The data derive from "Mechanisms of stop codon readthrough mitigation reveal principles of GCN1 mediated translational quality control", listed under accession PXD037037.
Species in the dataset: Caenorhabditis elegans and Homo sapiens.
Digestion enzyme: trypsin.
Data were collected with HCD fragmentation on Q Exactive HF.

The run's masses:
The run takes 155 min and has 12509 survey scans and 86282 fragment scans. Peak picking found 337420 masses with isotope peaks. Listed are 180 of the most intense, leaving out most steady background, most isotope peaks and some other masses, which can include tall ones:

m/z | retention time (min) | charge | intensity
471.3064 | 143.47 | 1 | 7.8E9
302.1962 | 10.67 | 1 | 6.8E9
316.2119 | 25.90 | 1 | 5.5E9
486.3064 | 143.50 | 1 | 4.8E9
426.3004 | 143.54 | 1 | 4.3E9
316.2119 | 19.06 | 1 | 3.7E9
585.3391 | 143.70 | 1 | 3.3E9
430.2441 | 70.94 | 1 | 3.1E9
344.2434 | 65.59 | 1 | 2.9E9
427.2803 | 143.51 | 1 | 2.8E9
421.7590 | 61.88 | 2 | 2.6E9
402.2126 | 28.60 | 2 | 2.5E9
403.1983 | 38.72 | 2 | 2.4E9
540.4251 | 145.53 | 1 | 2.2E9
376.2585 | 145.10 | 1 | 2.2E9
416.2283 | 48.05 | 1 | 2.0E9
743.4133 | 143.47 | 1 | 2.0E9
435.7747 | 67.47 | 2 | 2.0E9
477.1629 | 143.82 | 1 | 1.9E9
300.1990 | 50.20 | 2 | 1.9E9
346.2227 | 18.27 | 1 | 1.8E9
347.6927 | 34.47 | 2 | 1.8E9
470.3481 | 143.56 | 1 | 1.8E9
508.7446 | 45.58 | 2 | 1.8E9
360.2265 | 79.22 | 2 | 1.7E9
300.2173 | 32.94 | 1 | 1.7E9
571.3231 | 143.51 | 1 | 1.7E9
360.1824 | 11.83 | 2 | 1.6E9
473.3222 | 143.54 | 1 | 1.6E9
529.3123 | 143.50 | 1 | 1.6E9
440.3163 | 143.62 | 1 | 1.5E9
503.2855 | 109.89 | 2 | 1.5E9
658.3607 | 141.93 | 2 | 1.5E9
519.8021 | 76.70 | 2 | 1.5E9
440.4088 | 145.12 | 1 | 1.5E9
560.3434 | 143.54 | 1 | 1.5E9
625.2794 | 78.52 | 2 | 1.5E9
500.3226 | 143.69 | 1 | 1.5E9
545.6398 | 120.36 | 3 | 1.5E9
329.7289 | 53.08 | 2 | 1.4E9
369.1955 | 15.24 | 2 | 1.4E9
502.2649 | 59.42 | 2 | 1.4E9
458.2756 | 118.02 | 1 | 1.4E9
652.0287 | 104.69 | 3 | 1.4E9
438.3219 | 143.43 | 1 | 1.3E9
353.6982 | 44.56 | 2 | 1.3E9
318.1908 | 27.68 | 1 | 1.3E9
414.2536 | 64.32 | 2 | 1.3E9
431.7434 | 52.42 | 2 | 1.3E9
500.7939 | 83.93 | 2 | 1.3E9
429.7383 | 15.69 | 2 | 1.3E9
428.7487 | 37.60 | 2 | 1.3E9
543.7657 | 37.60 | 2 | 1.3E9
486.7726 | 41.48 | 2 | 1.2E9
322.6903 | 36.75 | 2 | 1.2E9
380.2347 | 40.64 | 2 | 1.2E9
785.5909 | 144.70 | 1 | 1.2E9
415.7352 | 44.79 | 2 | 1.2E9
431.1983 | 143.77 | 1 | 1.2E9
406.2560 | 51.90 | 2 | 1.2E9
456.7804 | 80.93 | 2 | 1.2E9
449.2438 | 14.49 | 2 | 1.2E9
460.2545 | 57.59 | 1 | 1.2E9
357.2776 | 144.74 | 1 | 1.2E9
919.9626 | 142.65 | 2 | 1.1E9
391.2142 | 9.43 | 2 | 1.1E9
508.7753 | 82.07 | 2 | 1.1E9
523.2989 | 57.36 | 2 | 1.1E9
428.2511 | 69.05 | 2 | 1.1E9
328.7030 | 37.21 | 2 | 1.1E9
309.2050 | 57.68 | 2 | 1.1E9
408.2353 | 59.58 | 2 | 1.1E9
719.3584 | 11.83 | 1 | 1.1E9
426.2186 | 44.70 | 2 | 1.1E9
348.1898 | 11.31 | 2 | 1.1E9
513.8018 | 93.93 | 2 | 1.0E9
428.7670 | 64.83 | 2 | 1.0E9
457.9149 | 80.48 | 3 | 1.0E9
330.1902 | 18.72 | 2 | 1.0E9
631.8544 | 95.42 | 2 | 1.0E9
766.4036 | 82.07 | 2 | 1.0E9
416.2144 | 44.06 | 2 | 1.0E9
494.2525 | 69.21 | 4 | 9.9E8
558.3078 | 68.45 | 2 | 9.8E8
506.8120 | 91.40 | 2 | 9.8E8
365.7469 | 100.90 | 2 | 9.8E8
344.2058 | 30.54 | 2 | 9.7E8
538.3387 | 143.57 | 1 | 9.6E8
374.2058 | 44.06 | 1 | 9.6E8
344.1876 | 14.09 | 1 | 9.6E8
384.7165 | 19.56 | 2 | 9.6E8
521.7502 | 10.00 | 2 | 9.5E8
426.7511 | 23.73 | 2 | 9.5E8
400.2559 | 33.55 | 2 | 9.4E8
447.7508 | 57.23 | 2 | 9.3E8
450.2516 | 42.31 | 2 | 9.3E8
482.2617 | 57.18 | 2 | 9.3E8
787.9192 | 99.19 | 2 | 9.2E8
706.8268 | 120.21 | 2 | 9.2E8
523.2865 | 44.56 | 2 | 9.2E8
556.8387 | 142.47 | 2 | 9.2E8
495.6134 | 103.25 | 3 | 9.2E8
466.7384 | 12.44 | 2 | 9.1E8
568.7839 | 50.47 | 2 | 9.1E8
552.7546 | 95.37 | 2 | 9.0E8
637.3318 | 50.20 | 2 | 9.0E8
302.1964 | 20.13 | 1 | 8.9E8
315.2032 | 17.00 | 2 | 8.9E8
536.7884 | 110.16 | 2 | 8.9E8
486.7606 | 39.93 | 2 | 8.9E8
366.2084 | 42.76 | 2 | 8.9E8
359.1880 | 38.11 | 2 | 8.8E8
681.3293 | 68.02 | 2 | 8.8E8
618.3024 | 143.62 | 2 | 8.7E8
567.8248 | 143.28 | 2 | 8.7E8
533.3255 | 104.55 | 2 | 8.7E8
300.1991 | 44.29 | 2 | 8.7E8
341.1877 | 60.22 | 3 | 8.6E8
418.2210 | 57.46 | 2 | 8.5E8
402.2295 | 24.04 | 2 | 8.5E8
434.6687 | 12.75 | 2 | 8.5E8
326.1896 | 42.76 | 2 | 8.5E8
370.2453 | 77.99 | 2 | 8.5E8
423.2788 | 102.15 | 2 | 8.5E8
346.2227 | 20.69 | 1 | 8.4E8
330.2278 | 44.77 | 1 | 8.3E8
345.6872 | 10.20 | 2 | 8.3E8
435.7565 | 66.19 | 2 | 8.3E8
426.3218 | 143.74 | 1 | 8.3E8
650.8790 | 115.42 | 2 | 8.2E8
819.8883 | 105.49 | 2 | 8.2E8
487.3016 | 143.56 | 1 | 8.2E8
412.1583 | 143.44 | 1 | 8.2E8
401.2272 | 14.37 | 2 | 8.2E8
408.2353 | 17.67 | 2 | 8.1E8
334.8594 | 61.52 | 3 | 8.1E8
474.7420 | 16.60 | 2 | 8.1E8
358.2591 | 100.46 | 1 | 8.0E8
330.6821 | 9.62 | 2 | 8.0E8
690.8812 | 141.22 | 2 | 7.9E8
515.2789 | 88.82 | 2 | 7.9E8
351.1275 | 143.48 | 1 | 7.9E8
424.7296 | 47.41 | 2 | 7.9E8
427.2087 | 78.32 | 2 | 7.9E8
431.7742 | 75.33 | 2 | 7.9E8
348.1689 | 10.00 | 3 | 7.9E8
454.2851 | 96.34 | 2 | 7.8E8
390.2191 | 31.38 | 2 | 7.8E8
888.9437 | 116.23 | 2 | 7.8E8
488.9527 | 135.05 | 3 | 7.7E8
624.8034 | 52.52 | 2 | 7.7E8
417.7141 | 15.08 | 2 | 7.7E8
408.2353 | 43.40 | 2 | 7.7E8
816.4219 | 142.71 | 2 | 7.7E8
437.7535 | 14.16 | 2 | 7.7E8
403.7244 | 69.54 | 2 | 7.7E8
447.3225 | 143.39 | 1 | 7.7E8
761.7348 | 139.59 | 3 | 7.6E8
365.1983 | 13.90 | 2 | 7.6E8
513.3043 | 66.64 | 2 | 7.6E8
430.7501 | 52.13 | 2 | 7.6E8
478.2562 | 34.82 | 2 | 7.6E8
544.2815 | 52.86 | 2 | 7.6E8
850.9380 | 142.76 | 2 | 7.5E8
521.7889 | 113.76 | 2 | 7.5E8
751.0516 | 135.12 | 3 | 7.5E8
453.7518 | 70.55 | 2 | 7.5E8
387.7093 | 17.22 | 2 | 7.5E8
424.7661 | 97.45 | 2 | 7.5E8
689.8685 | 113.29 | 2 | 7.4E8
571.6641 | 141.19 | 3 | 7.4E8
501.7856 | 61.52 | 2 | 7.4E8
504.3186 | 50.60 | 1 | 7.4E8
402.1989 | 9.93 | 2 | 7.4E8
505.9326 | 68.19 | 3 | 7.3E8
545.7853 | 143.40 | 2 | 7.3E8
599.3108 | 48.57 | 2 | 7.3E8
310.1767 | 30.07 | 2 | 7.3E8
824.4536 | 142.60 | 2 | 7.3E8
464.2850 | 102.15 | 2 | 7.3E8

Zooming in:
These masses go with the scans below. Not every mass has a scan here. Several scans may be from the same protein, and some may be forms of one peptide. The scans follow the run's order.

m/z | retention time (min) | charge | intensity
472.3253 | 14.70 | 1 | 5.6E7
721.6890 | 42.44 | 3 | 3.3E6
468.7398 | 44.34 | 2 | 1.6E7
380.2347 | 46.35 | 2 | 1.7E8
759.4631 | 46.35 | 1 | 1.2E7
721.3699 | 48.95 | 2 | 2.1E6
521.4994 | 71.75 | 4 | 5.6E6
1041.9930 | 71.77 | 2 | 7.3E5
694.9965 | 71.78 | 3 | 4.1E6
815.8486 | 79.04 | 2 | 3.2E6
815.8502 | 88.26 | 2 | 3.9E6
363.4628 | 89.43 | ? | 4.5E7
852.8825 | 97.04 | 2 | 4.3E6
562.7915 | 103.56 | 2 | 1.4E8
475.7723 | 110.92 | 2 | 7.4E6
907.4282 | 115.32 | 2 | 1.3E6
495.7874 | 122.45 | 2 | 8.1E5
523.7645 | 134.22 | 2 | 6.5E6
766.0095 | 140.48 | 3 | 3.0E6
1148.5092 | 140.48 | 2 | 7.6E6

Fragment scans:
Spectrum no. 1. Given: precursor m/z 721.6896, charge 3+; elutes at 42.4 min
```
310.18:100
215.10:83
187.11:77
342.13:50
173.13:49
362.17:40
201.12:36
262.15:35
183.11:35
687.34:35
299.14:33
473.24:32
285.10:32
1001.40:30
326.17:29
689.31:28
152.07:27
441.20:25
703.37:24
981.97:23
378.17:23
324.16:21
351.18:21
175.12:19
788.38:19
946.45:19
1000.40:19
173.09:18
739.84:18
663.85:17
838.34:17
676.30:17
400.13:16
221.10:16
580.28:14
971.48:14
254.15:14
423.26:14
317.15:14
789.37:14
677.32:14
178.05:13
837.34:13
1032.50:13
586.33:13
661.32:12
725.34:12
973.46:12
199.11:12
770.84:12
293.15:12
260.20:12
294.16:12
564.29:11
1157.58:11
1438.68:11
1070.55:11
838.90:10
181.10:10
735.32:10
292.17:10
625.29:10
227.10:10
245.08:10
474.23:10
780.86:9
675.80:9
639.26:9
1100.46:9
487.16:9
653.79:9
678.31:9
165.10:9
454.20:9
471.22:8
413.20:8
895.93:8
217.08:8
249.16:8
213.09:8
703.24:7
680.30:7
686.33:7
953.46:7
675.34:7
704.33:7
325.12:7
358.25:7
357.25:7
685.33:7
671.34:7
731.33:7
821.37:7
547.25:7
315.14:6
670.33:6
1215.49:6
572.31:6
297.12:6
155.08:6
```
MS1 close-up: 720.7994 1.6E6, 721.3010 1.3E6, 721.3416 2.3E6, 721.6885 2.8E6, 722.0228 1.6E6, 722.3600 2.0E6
Proposed peptide: VTATNTHGSHSVEQQYIYK
P(correct): 99%
Not ruled out: none
Protein: Ig-like domain-containing protein (oig-2, Q9XWM1)
Fragment ions: y2 +YK = 310.18; y3 +I = 423.26; y4 +Y = 586.33; y7 +EQQ = 971.48; y8 +V = 1070.55; y9 +S = 1157.58; y12 +GSH = 1438.68; y13 2+ +H = 788.38; y14 2+ +T = 838.90; y15 2+ +N = 895.93; y16 2+ +T = 946.45; y17 2+ +A = 981.97; y18 2+ +T = 1032.50; b2 +VT = 201.12; b11 2+ = 547.25; b13 2+ +VE = 661.32; b14 2+ +Q = 725.34; b15 2+ +Q = 789.37; y2-H2O = 292.17; y2-NH3 = 293.15; y7-H2O = 953.46; y17-NH3 2+ = 973.46; b2-H2O = 183.11; b3-H2O = 254.15; b15-NH3 2+ = 780.86; a2 = 173.13; int. TNTH = 454.20

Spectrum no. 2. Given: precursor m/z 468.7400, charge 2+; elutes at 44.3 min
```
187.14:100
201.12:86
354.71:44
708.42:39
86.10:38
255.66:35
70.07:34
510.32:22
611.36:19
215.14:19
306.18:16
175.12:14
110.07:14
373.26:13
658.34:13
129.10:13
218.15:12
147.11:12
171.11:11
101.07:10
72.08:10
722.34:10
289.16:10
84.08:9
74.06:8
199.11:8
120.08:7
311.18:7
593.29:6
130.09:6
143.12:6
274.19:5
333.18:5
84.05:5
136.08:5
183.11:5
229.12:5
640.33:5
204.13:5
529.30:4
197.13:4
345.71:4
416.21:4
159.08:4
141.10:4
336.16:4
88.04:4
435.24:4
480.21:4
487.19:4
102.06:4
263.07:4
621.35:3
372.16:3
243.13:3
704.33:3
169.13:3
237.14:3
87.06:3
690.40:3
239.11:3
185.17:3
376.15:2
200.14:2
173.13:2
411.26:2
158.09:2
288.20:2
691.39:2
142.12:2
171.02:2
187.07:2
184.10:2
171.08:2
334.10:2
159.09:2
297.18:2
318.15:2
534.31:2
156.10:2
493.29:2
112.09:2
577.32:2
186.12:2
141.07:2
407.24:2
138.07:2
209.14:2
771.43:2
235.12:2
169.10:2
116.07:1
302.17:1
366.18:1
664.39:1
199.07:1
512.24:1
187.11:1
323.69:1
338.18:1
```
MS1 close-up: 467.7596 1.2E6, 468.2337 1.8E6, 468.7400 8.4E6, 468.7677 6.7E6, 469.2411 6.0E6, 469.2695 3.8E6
Proposed peptide: TLELM(ox)DAK
P(correct): 99%
Not ruled out: none
Protein: Probable V-type proton ATPase subunit H 2 (vha-15, Q22494)
Fragment ions: y1 +K = 147.11; y2 +A = 218.15; y3 +D = 333.18; y4 +M(ox) = 480.21; y6 +EL = 722.34; b2 +TL = 215.14; y1-H2O = 129.10; y1-NH3 = 130.09; y2-H2O = 200.14; y2-NH3 = 201.12; y4-CH4SO = 416.21; y5-CH4SO = 529.30; y6-CH4SO = 658.34; y6-H2O = 704.33; y7-CH4SO = 771.43; b2-H2O = 197.13; a1 = 74.06; a2 = 187.14; int. M(ox)DA = 334.10; int. LM(ox)D = 376.15; imm E-H2O = 84.05; imm K-NH3 = 84.08; imm L/I = 86.10; imm D = 88.04; imm E = 102.06

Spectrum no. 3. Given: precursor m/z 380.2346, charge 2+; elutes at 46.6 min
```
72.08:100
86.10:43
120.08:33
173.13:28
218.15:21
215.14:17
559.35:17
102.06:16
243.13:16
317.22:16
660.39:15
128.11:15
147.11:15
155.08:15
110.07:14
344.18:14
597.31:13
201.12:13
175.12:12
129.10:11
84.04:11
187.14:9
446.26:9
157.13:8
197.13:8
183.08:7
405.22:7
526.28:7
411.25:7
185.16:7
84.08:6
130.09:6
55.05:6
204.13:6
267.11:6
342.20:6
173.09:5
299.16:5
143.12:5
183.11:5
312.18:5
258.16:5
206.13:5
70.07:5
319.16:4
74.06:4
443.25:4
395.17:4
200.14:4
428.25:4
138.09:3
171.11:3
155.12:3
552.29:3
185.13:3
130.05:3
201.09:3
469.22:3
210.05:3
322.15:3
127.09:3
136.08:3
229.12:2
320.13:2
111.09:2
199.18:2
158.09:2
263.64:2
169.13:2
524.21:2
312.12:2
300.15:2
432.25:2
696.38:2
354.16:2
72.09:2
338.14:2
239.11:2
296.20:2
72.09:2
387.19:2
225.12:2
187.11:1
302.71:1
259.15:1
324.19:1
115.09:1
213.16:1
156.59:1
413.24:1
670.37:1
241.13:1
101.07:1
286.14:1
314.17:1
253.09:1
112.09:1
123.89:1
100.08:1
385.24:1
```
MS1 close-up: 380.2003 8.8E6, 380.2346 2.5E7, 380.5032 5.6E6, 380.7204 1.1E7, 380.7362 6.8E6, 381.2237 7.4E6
Proposed peptide: VTLEVAK
P(correct): 95%
Not ruled out: none
Protein: V-type proton ATPase catalytic subunit A (vha-13, Q9XW92) (or a close relative)
Fragment ions: y1 +K = 147.11; y2 +A = 218.15; y3 +V = 317.22; y4 +E = 446.26; y5 +L = 559.35; y6 +T = 660.39; b2 +VT = 201.12; b4 +LE = 443.25; y1-H2O = 129.10; y1-NH3 = 130.09; y2-H2O = 200.14; y4-H2O = 428.25; b2-H2O = 183.11; b3-H2O = 296.20; a2 = 173.13; int. VA-CO = 143.12; int. VA = 171.11; int. TL-CO = 187.14; int. TL-H2O = 197.13; int. TL = 215.14; int. LE-H2O = 225.12; int. EV = 229.12; int. LE = 243.13; int. LEV-H2O = 324.19; int. LEV = 342.20; int. TLE = 344.18; int. LEVA = 413.24; imm V = 72.08; imm T = 74.06; imm E-H2O = 84.04; imm K-NH3 = 84.08; imm L/I = 86.10; imm E = 102.06

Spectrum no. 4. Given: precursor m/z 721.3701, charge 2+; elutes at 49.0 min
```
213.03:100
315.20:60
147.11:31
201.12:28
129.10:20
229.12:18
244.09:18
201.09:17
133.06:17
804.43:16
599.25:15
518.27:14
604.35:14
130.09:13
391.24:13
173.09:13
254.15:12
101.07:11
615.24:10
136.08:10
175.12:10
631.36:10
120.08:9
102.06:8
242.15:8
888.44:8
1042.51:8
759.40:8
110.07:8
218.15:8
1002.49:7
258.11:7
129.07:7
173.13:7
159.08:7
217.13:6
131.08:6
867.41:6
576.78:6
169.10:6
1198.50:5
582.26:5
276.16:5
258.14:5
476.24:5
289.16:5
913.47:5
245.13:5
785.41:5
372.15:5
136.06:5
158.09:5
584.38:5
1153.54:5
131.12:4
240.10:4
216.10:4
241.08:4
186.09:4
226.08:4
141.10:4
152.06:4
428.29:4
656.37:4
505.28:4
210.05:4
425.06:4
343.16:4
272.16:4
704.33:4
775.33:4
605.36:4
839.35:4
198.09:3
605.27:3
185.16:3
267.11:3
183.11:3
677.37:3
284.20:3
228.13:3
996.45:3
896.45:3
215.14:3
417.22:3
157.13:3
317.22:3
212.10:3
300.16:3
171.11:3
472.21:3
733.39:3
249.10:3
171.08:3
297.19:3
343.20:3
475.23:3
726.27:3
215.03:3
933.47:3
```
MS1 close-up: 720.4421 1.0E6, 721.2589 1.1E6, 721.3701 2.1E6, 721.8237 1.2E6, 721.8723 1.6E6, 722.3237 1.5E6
Proposed peptide: ASLQEQENNIPAK
P(correct): 99%
Not ruled out: none
Protein: Exportin-T (xpo-3, W6RQY2)
Fragment ions: y1 +K = 147.11; y2 +A = 218.15; y3 +P = 315.20; y4 +I = 428.29; y6 +NN = 656.37; y7 +E = 785.41; y8 +Q = 913.47; y9 +E = 1042.51; b2 +AS = 159.08; b3 +L = 272.16; y1-H2O = 129.10; y1-NH3 = 130.09; y2-NH3 = 201.12; y3-H2O = 297.19; y8-NH3 = 896.45; y10-NH3 = 1153.54; y10-H2O 2+ = 576.78; b3-H2O = 254.15; b9-H2O = 996.45; a2 = 131.08; int. QEN = 372.15; imm Q = 101.07; imm E = 102.06

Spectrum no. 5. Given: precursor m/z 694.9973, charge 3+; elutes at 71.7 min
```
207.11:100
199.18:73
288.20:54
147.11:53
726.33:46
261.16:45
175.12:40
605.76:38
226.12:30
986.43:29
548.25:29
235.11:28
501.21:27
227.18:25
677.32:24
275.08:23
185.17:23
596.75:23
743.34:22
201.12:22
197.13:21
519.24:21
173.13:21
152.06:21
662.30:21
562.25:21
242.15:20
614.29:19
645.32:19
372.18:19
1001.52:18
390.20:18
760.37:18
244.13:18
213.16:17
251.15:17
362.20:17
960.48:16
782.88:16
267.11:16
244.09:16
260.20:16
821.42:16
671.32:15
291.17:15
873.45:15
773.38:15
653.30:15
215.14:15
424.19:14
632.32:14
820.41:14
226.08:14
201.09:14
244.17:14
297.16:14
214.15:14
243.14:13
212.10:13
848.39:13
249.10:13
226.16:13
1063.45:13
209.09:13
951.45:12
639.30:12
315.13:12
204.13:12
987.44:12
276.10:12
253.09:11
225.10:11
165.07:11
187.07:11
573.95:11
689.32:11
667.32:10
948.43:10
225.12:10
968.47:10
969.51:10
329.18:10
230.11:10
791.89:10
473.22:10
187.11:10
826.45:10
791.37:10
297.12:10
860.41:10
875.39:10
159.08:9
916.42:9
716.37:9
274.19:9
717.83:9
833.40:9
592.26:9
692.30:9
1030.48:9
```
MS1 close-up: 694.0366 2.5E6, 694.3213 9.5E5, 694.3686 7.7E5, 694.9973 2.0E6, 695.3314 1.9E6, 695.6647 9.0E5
Proposed peptide: SFEHLEQDHSIQIEENK
P(correct): 99%
Not ruled out: none
Protein: GPI transamidase component PIG-S (pigs-1, Q22496)
Fragment ions: y1 +K = 147.11; y2 +N = 261.16; y3 +E = 390.20; y4 +E = 519.24; y5 +I = 632.32; y6 +Q = 760.37; y7 +I = 873.45; y8 +S = 960.48; y13 2+ = 791.89; y14 2+ +H = 860.41; b2 +SF = 235.11; b4 +EH = 501.21; b5 +L = 614.29; b6 +E = 743.34; b8 +QD = 986.43; b9 2+ +H = 562.25; b10 2+ +S = 605.76; b11 2+ +I = 662.30; b12 2+ +Q = 726.33; b13 2+ +I = 782.88; y2-NH3 = 244.13; y3-H2O = 372.18; y15-NH3 2+ = 916.42; b10-H2O 2+ = 596.75; b11-H2O 2+ = 653.30; b12-NH3 2+ = 717.83; a2 = 207.11; a4 = 473.22; precursor-NH3 3+ = 689.32; int. SIQ = 329.18

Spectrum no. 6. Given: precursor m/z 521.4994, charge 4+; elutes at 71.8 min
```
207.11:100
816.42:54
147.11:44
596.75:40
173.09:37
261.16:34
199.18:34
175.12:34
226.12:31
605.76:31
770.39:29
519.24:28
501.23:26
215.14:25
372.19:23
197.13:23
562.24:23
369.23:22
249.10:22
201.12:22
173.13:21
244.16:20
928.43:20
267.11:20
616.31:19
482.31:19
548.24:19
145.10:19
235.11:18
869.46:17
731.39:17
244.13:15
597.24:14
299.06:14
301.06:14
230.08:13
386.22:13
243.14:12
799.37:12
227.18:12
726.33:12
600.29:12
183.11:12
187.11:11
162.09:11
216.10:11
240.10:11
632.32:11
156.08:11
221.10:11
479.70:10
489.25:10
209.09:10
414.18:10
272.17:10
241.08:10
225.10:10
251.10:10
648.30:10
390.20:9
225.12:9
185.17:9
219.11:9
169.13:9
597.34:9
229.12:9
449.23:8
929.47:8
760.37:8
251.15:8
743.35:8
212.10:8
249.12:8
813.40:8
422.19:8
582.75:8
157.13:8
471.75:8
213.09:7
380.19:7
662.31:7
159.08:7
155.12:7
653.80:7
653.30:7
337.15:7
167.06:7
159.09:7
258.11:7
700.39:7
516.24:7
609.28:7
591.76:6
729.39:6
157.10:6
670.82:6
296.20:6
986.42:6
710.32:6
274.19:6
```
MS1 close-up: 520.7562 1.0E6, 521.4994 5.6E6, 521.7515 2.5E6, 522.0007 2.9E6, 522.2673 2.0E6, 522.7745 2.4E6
Same neutral mass as scan 5, at another charge and at about the same time. Shared peaks include that scan's b11 2+, b12 2+, y1, y2, y3, y4, y5 and y6.
Proposed peptide: SFEHLEQDHSIQIEENK
P(correct): 99%
Not ruled out: none
Protein: GPI transamidase component PIG-S (pigs-1, Q22496)
Fragment ions: y1 +K = 147.11; y2 +N = 261.16; y3 +E = 390.20; y4 +E = 519.24; y5 +I = 632.32; y6 +Q = 760.37; y11 2+ = 670.82; b2 +SF = 235.11; b4 2+ +EH = 251.10; b8 = 986.42; b9 2+ +H = 562.24; b10 2+ +S = 605.76; b11 2+ +I = 662.31; b12 2+ +Q = 726.33; y2-NH3 = 244.13; y3-H2O = 372.19; y4-H2O = 501.23; y6-NH3 = 743.35; y8-H2O 2+ = 471.75; b10-H2O 2+ = 596.75; b10-NH3 2+ = 597.24; b11-H2O 2+ = 653.30; b11-NH3 2+ = 653.80; a2 = 207.11; int. EHL = 380.19; int. FEH = 414.18

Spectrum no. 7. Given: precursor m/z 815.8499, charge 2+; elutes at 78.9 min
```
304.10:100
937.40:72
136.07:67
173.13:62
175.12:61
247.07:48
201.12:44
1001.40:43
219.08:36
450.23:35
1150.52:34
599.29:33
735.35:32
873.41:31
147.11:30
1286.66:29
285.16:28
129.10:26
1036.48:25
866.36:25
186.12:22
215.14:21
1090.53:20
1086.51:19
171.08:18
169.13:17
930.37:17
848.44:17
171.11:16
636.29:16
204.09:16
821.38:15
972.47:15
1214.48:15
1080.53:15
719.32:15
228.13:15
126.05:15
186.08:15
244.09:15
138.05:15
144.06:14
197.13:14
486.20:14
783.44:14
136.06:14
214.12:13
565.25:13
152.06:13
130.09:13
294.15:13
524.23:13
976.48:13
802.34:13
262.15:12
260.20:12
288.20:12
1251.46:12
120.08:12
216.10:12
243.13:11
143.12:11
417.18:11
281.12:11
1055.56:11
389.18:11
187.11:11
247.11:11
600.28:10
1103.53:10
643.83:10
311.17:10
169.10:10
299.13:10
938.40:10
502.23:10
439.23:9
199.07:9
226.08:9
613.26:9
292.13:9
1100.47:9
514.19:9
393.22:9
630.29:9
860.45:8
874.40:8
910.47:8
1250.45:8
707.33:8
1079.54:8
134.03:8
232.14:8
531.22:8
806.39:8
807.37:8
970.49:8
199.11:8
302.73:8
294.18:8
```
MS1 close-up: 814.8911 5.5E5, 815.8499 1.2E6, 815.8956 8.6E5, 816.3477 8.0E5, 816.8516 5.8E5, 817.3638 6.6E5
Proposed peptide: DMGLNVAM(ox)M(ox)ADSTSR
P(correct): 99%
Not ruled out: none
Protein: V-type proton ATPase catalytic subunit A (vha-13, Q9XW92)
Fragment ions: y1 +R = 175.12; y2 +S = 262.15; y4 +ST = 450.23; y5 +D = 565.25; y6 +A = 636.29; y8 +M(ox)M(ox) = 930.37; y9 +A = 1001.40; y10 +V = 1100.47; b2 +DM = 247.07; b3 +G = 304.10; b4 +L = 417.18; b5 +N = 531.22; b6 +V = 630.29; y9-CH4SO = 937.40; y10-CH4SO = 1036.48; y11-CH4SO = 1150.52; b5-NH3 = 514.19; b6-NH3 = 613.26; b12-NH3 = 1251.46; a2 = 219.08; a4 = 389.18; int. GLN = 285.16

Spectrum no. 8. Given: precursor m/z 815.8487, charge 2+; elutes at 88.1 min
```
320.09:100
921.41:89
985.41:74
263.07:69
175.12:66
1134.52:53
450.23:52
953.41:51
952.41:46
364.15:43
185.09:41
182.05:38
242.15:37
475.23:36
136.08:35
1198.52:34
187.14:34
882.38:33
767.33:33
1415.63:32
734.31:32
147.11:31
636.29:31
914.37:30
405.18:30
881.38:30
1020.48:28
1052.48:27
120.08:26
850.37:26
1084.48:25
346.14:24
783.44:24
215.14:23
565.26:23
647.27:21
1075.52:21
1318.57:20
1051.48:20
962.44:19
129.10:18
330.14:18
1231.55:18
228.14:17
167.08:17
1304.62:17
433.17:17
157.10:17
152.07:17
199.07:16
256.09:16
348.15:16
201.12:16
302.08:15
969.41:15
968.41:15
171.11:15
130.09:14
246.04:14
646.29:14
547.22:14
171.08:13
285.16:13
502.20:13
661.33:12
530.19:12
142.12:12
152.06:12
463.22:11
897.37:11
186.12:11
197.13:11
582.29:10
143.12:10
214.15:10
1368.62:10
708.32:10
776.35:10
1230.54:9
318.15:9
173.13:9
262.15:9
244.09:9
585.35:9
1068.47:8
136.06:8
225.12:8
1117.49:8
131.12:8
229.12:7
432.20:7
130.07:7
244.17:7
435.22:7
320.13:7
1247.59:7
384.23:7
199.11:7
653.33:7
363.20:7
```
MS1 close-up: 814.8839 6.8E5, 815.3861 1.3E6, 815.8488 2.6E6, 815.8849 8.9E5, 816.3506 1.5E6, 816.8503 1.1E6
Same precursor as scan 7, but 9 min later. A modification may sit on another residue here, which would move the fragments between the two sites. Recurring here: scan 7's y1, y2, y4, y5 and y6.
Proposed peptide: DM(ox)GLNVAM(ox)MADSTSR
P(correct): 95%
Not ruled out: none
Protein: V-type proton ATPase catalytic subunit A (vha-13, Q9XW92)
Fragment ions: y1 +R = 175.12; y2 +S = 262.15; y3 +T = 363.20; y4 +S = 450.23; y5 +D = 565.26; y6 +A = 636.29; y7 +M = 767.33; y8 +M(ox) = 914.37; y9 +A = 985.41; y10 +V = 1084.48; y11 +N = 1198.52; y13 +GL = 1368.62; b2 +DM(ox) = 263.07; b3 +G = 320.09; b4 +L = 433.17; b5 +N = 547.22; b6 +V = 646.29; y8-CH4SO = 850.37; y9-CH4SO = 921.41; y10-CH4SO = 1020.48; y11-CH4SO = 1134.52; y13-CH4SO = 1304.62; b2-CH4SO = 199.07; b3-CH4SO = 256.09; b3-H2O = 302.08; b5-NH3 = 530.19; b6-CH4SO = 582.29; a4 = 405.18; int. GLN = 285.16; int. M(ox)GL = 318.15; int. GLNV = 384.23

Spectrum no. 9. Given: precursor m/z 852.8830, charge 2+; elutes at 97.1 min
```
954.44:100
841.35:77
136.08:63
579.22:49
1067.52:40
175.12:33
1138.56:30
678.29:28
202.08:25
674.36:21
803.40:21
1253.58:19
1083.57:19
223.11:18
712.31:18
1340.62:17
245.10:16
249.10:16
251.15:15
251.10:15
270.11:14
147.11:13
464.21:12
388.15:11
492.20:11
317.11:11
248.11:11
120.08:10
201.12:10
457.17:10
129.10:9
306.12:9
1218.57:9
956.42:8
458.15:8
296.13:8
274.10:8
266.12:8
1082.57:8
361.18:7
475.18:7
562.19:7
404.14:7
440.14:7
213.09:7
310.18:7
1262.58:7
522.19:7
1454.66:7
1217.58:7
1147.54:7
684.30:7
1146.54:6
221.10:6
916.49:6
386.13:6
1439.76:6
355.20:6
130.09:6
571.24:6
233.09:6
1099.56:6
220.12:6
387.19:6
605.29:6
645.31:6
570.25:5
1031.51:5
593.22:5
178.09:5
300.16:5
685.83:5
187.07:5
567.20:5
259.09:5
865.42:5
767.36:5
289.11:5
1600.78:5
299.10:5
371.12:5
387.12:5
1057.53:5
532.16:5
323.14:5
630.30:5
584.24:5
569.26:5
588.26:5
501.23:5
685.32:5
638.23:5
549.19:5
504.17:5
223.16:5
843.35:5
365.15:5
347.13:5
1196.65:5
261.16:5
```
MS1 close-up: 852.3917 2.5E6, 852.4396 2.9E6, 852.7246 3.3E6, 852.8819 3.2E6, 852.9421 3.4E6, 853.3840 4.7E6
Proposed peptide: unidentified

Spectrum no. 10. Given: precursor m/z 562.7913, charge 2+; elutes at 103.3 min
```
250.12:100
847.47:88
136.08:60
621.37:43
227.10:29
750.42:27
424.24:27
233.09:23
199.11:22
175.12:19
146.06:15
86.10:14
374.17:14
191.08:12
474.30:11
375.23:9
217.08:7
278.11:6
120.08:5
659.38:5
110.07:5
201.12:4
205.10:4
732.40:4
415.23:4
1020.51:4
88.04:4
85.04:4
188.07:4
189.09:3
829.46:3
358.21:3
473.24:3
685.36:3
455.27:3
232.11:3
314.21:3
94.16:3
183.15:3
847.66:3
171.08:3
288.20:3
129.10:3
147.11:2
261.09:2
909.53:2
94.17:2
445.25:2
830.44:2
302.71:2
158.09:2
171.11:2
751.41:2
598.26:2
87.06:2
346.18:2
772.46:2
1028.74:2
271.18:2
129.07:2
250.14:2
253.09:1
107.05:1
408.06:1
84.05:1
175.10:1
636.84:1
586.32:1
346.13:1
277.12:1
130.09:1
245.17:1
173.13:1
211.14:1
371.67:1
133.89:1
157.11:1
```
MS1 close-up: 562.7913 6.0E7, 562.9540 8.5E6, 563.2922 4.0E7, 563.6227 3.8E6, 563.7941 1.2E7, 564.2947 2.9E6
Proposed peptide: NYPEFVSLR
P(correct): 99%
Not ruled out: none
Protein: V-type proton ATPase catalytic subunit A (vha-13, Q9XW92)
Fragment ions: y1 +R = 175.12; y2 +L = 288.20; y3 +S = 375.23; y4 +V = 474.30; y5 +F = 621.37; y6 +E = 750.42; y7 +P = 847.47; y7 2+ = 424.24; b2 +NY = 278.11; y1-H2O = 157.11; y1-NH3 = 158.09; y2-NH3 = 271.18; y3-NH3 = 358.21; y6-H2O = 732.40; y7-H2O = 829.46; y7-NH3 = 830.44; y7-H2O 2+ = 415.23; b2-NH3 = 261.09; a1 = 87.06; a2 = 250.12; int. SL-CO = 173.13; int. PE-CO = 199.11; int. SL = 201.12; int. PE = 227.10; int. EF = 277.12; int. PEF = 374.17; int. PEFV = 473.24; imm E-H2O = 84.05; imm L/I = 86.10; imm F = 120.08; imm Y = 136.08

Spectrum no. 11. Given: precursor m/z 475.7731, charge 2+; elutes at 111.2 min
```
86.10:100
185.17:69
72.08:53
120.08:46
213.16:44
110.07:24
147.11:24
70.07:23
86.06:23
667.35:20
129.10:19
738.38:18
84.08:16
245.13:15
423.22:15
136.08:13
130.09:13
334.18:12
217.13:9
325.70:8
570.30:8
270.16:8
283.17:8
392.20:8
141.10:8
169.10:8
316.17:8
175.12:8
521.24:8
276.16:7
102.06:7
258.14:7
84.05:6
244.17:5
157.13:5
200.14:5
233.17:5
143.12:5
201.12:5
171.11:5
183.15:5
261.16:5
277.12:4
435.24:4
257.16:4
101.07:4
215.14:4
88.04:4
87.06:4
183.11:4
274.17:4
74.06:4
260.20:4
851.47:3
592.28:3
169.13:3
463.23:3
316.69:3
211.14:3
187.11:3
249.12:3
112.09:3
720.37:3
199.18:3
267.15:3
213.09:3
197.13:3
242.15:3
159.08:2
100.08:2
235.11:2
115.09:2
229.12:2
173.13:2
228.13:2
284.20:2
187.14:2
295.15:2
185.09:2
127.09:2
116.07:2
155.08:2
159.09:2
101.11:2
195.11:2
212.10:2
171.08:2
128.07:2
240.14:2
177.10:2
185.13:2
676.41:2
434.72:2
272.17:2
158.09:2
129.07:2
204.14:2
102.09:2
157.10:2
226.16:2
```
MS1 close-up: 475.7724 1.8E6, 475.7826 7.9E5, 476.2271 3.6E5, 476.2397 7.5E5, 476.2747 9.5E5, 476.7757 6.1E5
Proposed peptide: VLAPFFEK
P(correct): 99%
Not ruled out: none
Protein: Ig-like domain-containing protein (oig-2, Q9XWM1)
Fragment ions: y1 +K = 147.11; y2 +E = 276.16; y3 +F = 423.22; y4 +F = 570.30; y5 +P = 667.35; y5 2+ = 334.18; y6 +A = 738.38; y7 +L = 851.47; b2 +VL = 213.16; b3 +A = 284.20; y1-H2O = 129.10; y1-NH3 = 130.09; y2-H2O = 258.14; y6-H2O = 720.37; a2 = 185.17; int. AP-CO = 141.10; int. AP = 169.10; int. PF-CO = 217.13; int. PF = 245.13; int. FE-CO = 249.12; int. FF-CO = 267.15; int. FE = 277.12; int. FF = 295.15; int. APF = 316.17; int. PFF = 392.20; int. APFF = 463.23; int. PFFE = 521.24; imm P = 70.07; imm V = 72.08; imm E-H2O = 84.05; imm K-NH3 = 84.08; imm L/I = 86.10; imm K = 101.11; imm E = 102.06; imm F = 120.08

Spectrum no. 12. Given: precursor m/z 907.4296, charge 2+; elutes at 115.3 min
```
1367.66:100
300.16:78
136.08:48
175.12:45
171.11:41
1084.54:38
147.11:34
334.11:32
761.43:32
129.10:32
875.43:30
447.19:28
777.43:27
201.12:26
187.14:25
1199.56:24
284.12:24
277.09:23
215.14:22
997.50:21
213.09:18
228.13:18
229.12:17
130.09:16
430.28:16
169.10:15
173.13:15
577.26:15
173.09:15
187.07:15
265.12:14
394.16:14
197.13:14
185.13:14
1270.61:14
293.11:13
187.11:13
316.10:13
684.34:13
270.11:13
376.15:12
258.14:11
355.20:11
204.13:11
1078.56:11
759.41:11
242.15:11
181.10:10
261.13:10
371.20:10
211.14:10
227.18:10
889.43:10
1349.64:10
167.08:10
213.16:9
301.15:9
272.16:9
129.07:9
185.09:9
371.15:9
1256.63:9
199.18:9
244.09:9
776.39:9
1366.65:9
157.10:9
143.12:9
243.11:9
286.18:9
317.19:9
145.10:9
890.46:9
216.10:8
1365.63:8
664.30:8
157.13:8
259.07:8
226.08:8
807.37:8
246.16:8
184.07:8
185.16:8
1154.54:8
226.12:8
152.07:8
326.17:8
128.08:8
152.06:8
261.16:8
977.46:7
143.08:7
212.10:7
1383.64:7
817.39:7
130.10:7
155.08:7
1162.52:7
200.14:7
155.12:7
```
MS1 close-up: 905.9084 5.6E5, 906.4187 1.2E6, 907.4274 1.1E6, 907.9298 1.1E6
Proposed peptide: LGEM(ox)PADSGYP(ox)AYLAAR
P(correct): 70%
Not ruled out: anything else 30%
Protein: V-type proton ATPase catalytic subunit A (vha-13, Q9XW92), if the peptide is right
Fragment ions: y1 +R = 175.12; y2 +A = 246.16; y3 +A = 317.19; y4 +L = 430.28; y7 +P(ox)AY = 777.43; y9 +GY = 997.50; y10 +S = 1084.54; y11 +D = 1199.56; y12 +A = 1270.61; y13 +P = 1367.66; y13 2+ = 684.34; b2 +LG = 171.11; b3 +E = 300.16; b4 +M(ox) = 447.19; y13-H2O = 1349.64; a2 = 143.12; a3 = 272.16; int. PAD = 284.12; int. GEM(ox)-H2O = 316.10; int. GEM(ox) = 334.11; int. PADS = 371.15; imm Y = 136.08

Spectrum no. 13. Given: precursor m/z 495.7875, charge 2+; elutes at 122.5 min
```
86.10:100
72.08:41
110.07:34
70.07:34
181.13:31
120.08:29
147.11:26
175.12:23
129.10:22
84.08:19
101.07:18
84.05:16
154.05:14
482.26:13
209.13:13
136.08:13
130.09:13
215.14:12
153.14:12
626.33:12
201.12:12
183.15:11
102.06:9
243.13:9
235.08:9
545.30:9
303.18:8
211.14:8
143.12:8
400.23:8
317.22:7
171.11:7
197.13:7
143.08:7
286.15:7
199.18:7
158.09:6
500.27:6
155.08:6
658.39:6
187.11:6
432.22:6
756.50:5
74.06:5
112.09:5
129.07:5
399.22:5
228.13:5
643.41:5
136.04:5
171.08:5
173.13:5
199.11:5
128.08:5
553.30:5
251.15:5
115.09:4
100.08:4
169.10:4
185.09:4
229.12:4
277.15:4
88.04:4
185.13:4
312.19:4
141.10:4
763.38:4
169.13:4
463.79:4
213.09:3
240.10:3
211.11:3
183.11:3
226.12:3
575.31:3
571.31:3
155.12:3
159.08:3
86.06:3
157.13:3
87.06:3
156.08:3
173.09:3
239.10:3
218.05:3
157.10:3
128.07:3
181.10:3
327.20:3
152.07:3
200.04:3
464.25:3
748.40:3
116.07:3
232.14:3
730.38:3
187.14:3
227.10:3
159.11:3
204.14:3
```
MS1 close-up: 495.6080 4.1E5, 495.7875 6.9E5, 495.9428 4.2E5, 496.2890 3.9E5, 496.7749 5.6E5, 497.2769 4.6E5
Proposed peptide: SM(ox)LNVIGLK
P(correct): 95%
Not ruled out: none
Protein: Exportin-T (xpo-3, W6RQY2)
Fragment ions: y1 +K = 147.11; y3 +GL = 317.22; y6 +NVI = 643.41; y7 +L = 756.50; b2 +SM(ox) = 235.08; y1-H2O = 129.10; y1-NH3 = 130.09; b2-CH4SO = 171.08; precursor-CH4SO 2+ = 463.79; int. LNV = 327.20; imm V = 72.08; imm K-NH3 = 84.08; imm L/I = 86.10; imm N = 87.06

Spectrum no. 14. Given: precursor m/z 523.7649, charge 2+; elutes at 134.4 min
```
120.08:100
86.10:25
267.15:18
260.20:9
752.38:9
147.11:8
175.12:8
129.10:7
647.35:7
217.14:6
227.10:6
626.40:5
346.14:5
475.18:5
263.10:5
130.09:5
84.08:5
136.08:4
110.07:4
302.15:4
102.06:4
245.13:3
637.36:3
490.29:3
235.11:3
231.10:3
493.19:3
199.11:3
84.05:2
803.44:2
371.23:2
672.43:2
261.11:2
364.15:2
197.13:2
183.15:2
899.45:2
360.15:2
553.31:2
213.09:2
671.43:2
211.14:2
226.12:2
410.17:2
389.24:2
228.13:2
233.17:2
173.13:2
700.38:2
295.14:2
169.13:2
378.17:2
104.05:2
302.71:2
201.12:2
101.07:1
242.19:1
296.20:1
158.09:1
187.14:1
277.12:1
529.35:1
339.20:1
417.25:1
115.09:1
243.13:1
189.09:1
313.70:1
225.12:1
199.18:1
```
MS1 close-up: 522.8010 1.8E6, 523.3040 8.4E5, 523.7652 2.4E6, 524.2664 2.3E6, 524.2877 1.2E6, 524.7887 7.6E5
Proposed peptide: FFDFTELK
P(correct): 99%
Not ruled out: none
Protein: Palmitoyl-CoA hydrolase (C17C3.1, Q9BIA9)
Fragment ions: y1 +K = 147.11; y2 +L = 260.20; y3 +E = 389.24; y4 +T = 490.29; y5 +F = 637.36; y6 +D = 752.38; y7 +F = 899.45; b2 +FF = 295.14; b3 +D = 410.17; y1-H2O = 129.10; y1-NH3 = 130.09; y2-H2O = 242.19; y3-H2O = 371.23; a2 = 267.15; int. TE-H2O = 213.09; int. EL-H2O = 225.12; int. TE = 231.10; int. FD-CO = 235.11; int. EL = 243.13; int. FD = 263.10; int. DFT-H2O = 346.14; int. FTE-H2O = 360.15; int. DFT = 364.15; int. FTE = 378.17; int. DFTE = 493.19; imm E-H2O = 84.05; imm K-NH3 = 84.08; imm L/I = 86.10; imm E = 102.06; imm F = 120.08

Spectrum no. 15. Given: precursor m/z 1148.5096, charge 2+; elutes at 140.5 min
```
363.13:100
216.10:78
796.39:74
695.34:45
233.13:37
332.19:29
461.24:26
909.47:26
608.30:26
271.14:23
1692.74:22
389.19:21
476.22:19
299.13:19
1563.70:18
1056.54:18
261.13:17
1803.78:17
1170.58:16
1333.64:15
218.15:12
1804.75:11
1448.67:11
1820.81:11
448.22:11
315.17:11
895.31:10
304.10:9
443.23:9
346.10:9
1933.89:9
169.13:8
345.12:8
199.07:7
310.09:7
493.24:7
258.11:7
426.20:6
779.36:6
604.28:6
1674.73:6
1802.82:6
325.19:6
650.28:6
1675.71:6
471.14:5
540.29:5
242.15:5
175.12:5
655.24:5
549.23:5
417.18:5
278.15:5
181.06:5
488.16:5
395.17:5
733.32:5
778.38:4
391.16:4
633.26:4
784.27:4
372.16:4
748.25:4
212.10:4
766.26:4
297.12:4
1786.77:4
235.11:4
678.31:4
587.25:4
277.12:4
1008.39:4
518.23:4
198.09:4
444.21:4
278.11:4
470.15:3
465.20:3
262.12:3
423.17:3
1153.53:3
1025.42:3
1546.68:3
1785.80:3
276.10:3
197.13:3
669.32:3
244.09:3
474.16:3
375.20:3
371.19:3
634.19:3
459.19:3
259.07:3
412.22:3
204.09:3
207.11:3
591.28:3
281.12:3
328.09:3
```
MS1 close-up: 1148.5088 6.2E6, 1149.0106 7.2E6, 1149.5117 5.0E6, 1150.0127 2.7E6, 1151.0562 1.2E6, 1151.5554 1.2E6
Proposed peptide: SQM(ox)IQEDDYNFITSFENAK
P(correct): 99%
Not ruled out: none
Protein: Probable V-type proton ATPase subunit H 2 (vha-15, Q22494)
Fragment ions: y2 +AK = 218.15; y3 +N = 332.19; y4 +E = 461.24; y5 +F = 608.30; y6 +S = 695.34; y7 +T = 796.39; y8 +I = 909.47; y9 +F = 1056.54; y10 +N = 1170.58; y11 +Y = 1333.64; y12 +D = 1448.67; y13 +D = 1563.70; y14 +E = 1692.74; y15 +Q = 1820.81; y16 +I = 1933.89; b2 +SQ = 216.10; b3 +M(ox) = 363.13; b4 +I = 476.22; b5 +Q = 604.28; b6 +E = 733.32; y3-NH3 = 315.17; y4-H2O = 443.23; y4-NH3 = 444.21; y6-NH3 = 678.31; y7-H2O = 778.38; y7-NH3 = 779.36; y13-NH3 = 1546.68; y14-H2O = 1674.73; y14-NH3 = 1675.71; y15-NH3 = 1803.78; b2-H2O = 198.09; b2-NH3 = 199.07; b3-CH4SO = 299.13; b3-H2O = 345.12; b3-NH3 = 346.10; b4-CH4SO = 412.22; b4-NH3 = 459.19; b5-NH3 = 587.25; b6-CH4SO = 669.32; a4 = 448.22; int. SF-CO = 207.11; int. M(ox)I-CO = 233.13; int. SF = 235.11; int. IQ = 242.15; int. EN = 244.09; int. QE = 258.11; int. M(ox)I = 261.13; int. NF = 262.12; int. QM(ox) = 276.10; int. FE = 277.12; int. YN = 278.11; int. NFI = 375.20; int. QM(ox)I = 389.19; int. FEN = 391.16; int. TSFE = 465.20; int. QEDD = 488.16; int. M(ox)IQE = 518.23

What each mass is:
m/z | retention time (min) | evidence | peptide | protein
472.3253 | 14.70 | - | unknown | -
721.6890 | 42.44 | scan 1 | VTATNTHGSHSVEQQYIYK | oig-2
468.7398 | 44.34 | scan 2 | TLELM(ox)DAK | vha-15
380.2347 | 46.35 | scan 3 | VTLEVAK | vha-13 (or a close relative)
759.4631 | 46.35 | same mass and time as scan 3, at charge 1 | VTLEVAK | vha-13 (or a close relative)
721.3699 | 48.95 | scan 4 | ASLQEQENNIPAK | xpo-3
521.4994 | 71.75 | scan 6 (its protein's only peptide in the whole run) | SFEHLEQDHSIQIEENK | pigs-1 (rests on one peptide)
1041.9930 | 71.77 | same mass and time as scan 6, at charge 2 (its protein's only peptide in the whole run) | SFEHLEQDHSIQIEENK | pigs-1 (rests on one peptide)
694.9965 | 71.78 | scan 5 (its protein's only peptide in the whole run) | SFEHLEQDHSIQIEENK | pigs-1 (rests on one peptide)
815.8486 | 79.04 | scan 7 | DMGLNVAM(ox)M(ox)ADSTSR | vha-13
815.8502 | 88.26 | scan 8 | DM(ox)GLNVAM(ox)MADSTSR | vha-13
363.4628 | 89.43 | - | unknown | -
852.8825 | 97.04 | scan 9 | unknown | -
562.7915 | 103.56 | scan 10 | NYPEFVSLR | vha-13
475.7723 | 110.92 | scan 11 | VLAPFFEK | oig-2
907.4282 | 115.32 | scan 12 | LGEM(ox)PADSGYP(ox)AYLAAR (uncertain) | vha-13, if the peptide is right
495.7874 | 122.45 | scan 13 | SM(ox)LNVIGLK | xpo-3
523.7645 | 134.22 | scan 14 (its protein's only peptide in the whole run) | FFDFTELK | C17C3.1 (rests on one peptide)
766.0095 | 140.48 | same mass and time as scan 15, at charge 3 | SQM(ox)IQEDDYNFITSFENAK | vha-15
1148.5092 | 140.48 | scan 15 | SQM(ox)IQEDDYNFITSFENAK | vha-15

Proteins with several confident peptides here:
- Scans 1 and 11: 2 peptides of Ig-like domain-containing protein (oig-2, Q9XWM1). These scans cover residues 2-9 and 79-97 of its 108 residues.
- Scans 2 and 15: 2 peptides of Probable V-type proton ATPase subunit H 2 (vha-15, Q22494). These scans cover residues 41-59 and 304-311 of its 470 residues.
- Scans 3, 7, 8 and 10: 3 peptides of V-type proton ATPase catalytic subunit A (vha-13, Q9XW92). These scans cover residues 328-342, 457-465 and 496-502 of its 606 residues. 1 of the peptides could also come from a close relative. Scan 12 may belong here too.
- Scans 4 and 13: 2 peptides of Exportin-T (xpo-3, W6RQY2). These scans cover residues 410-418 and 776-788 of its 952 residues.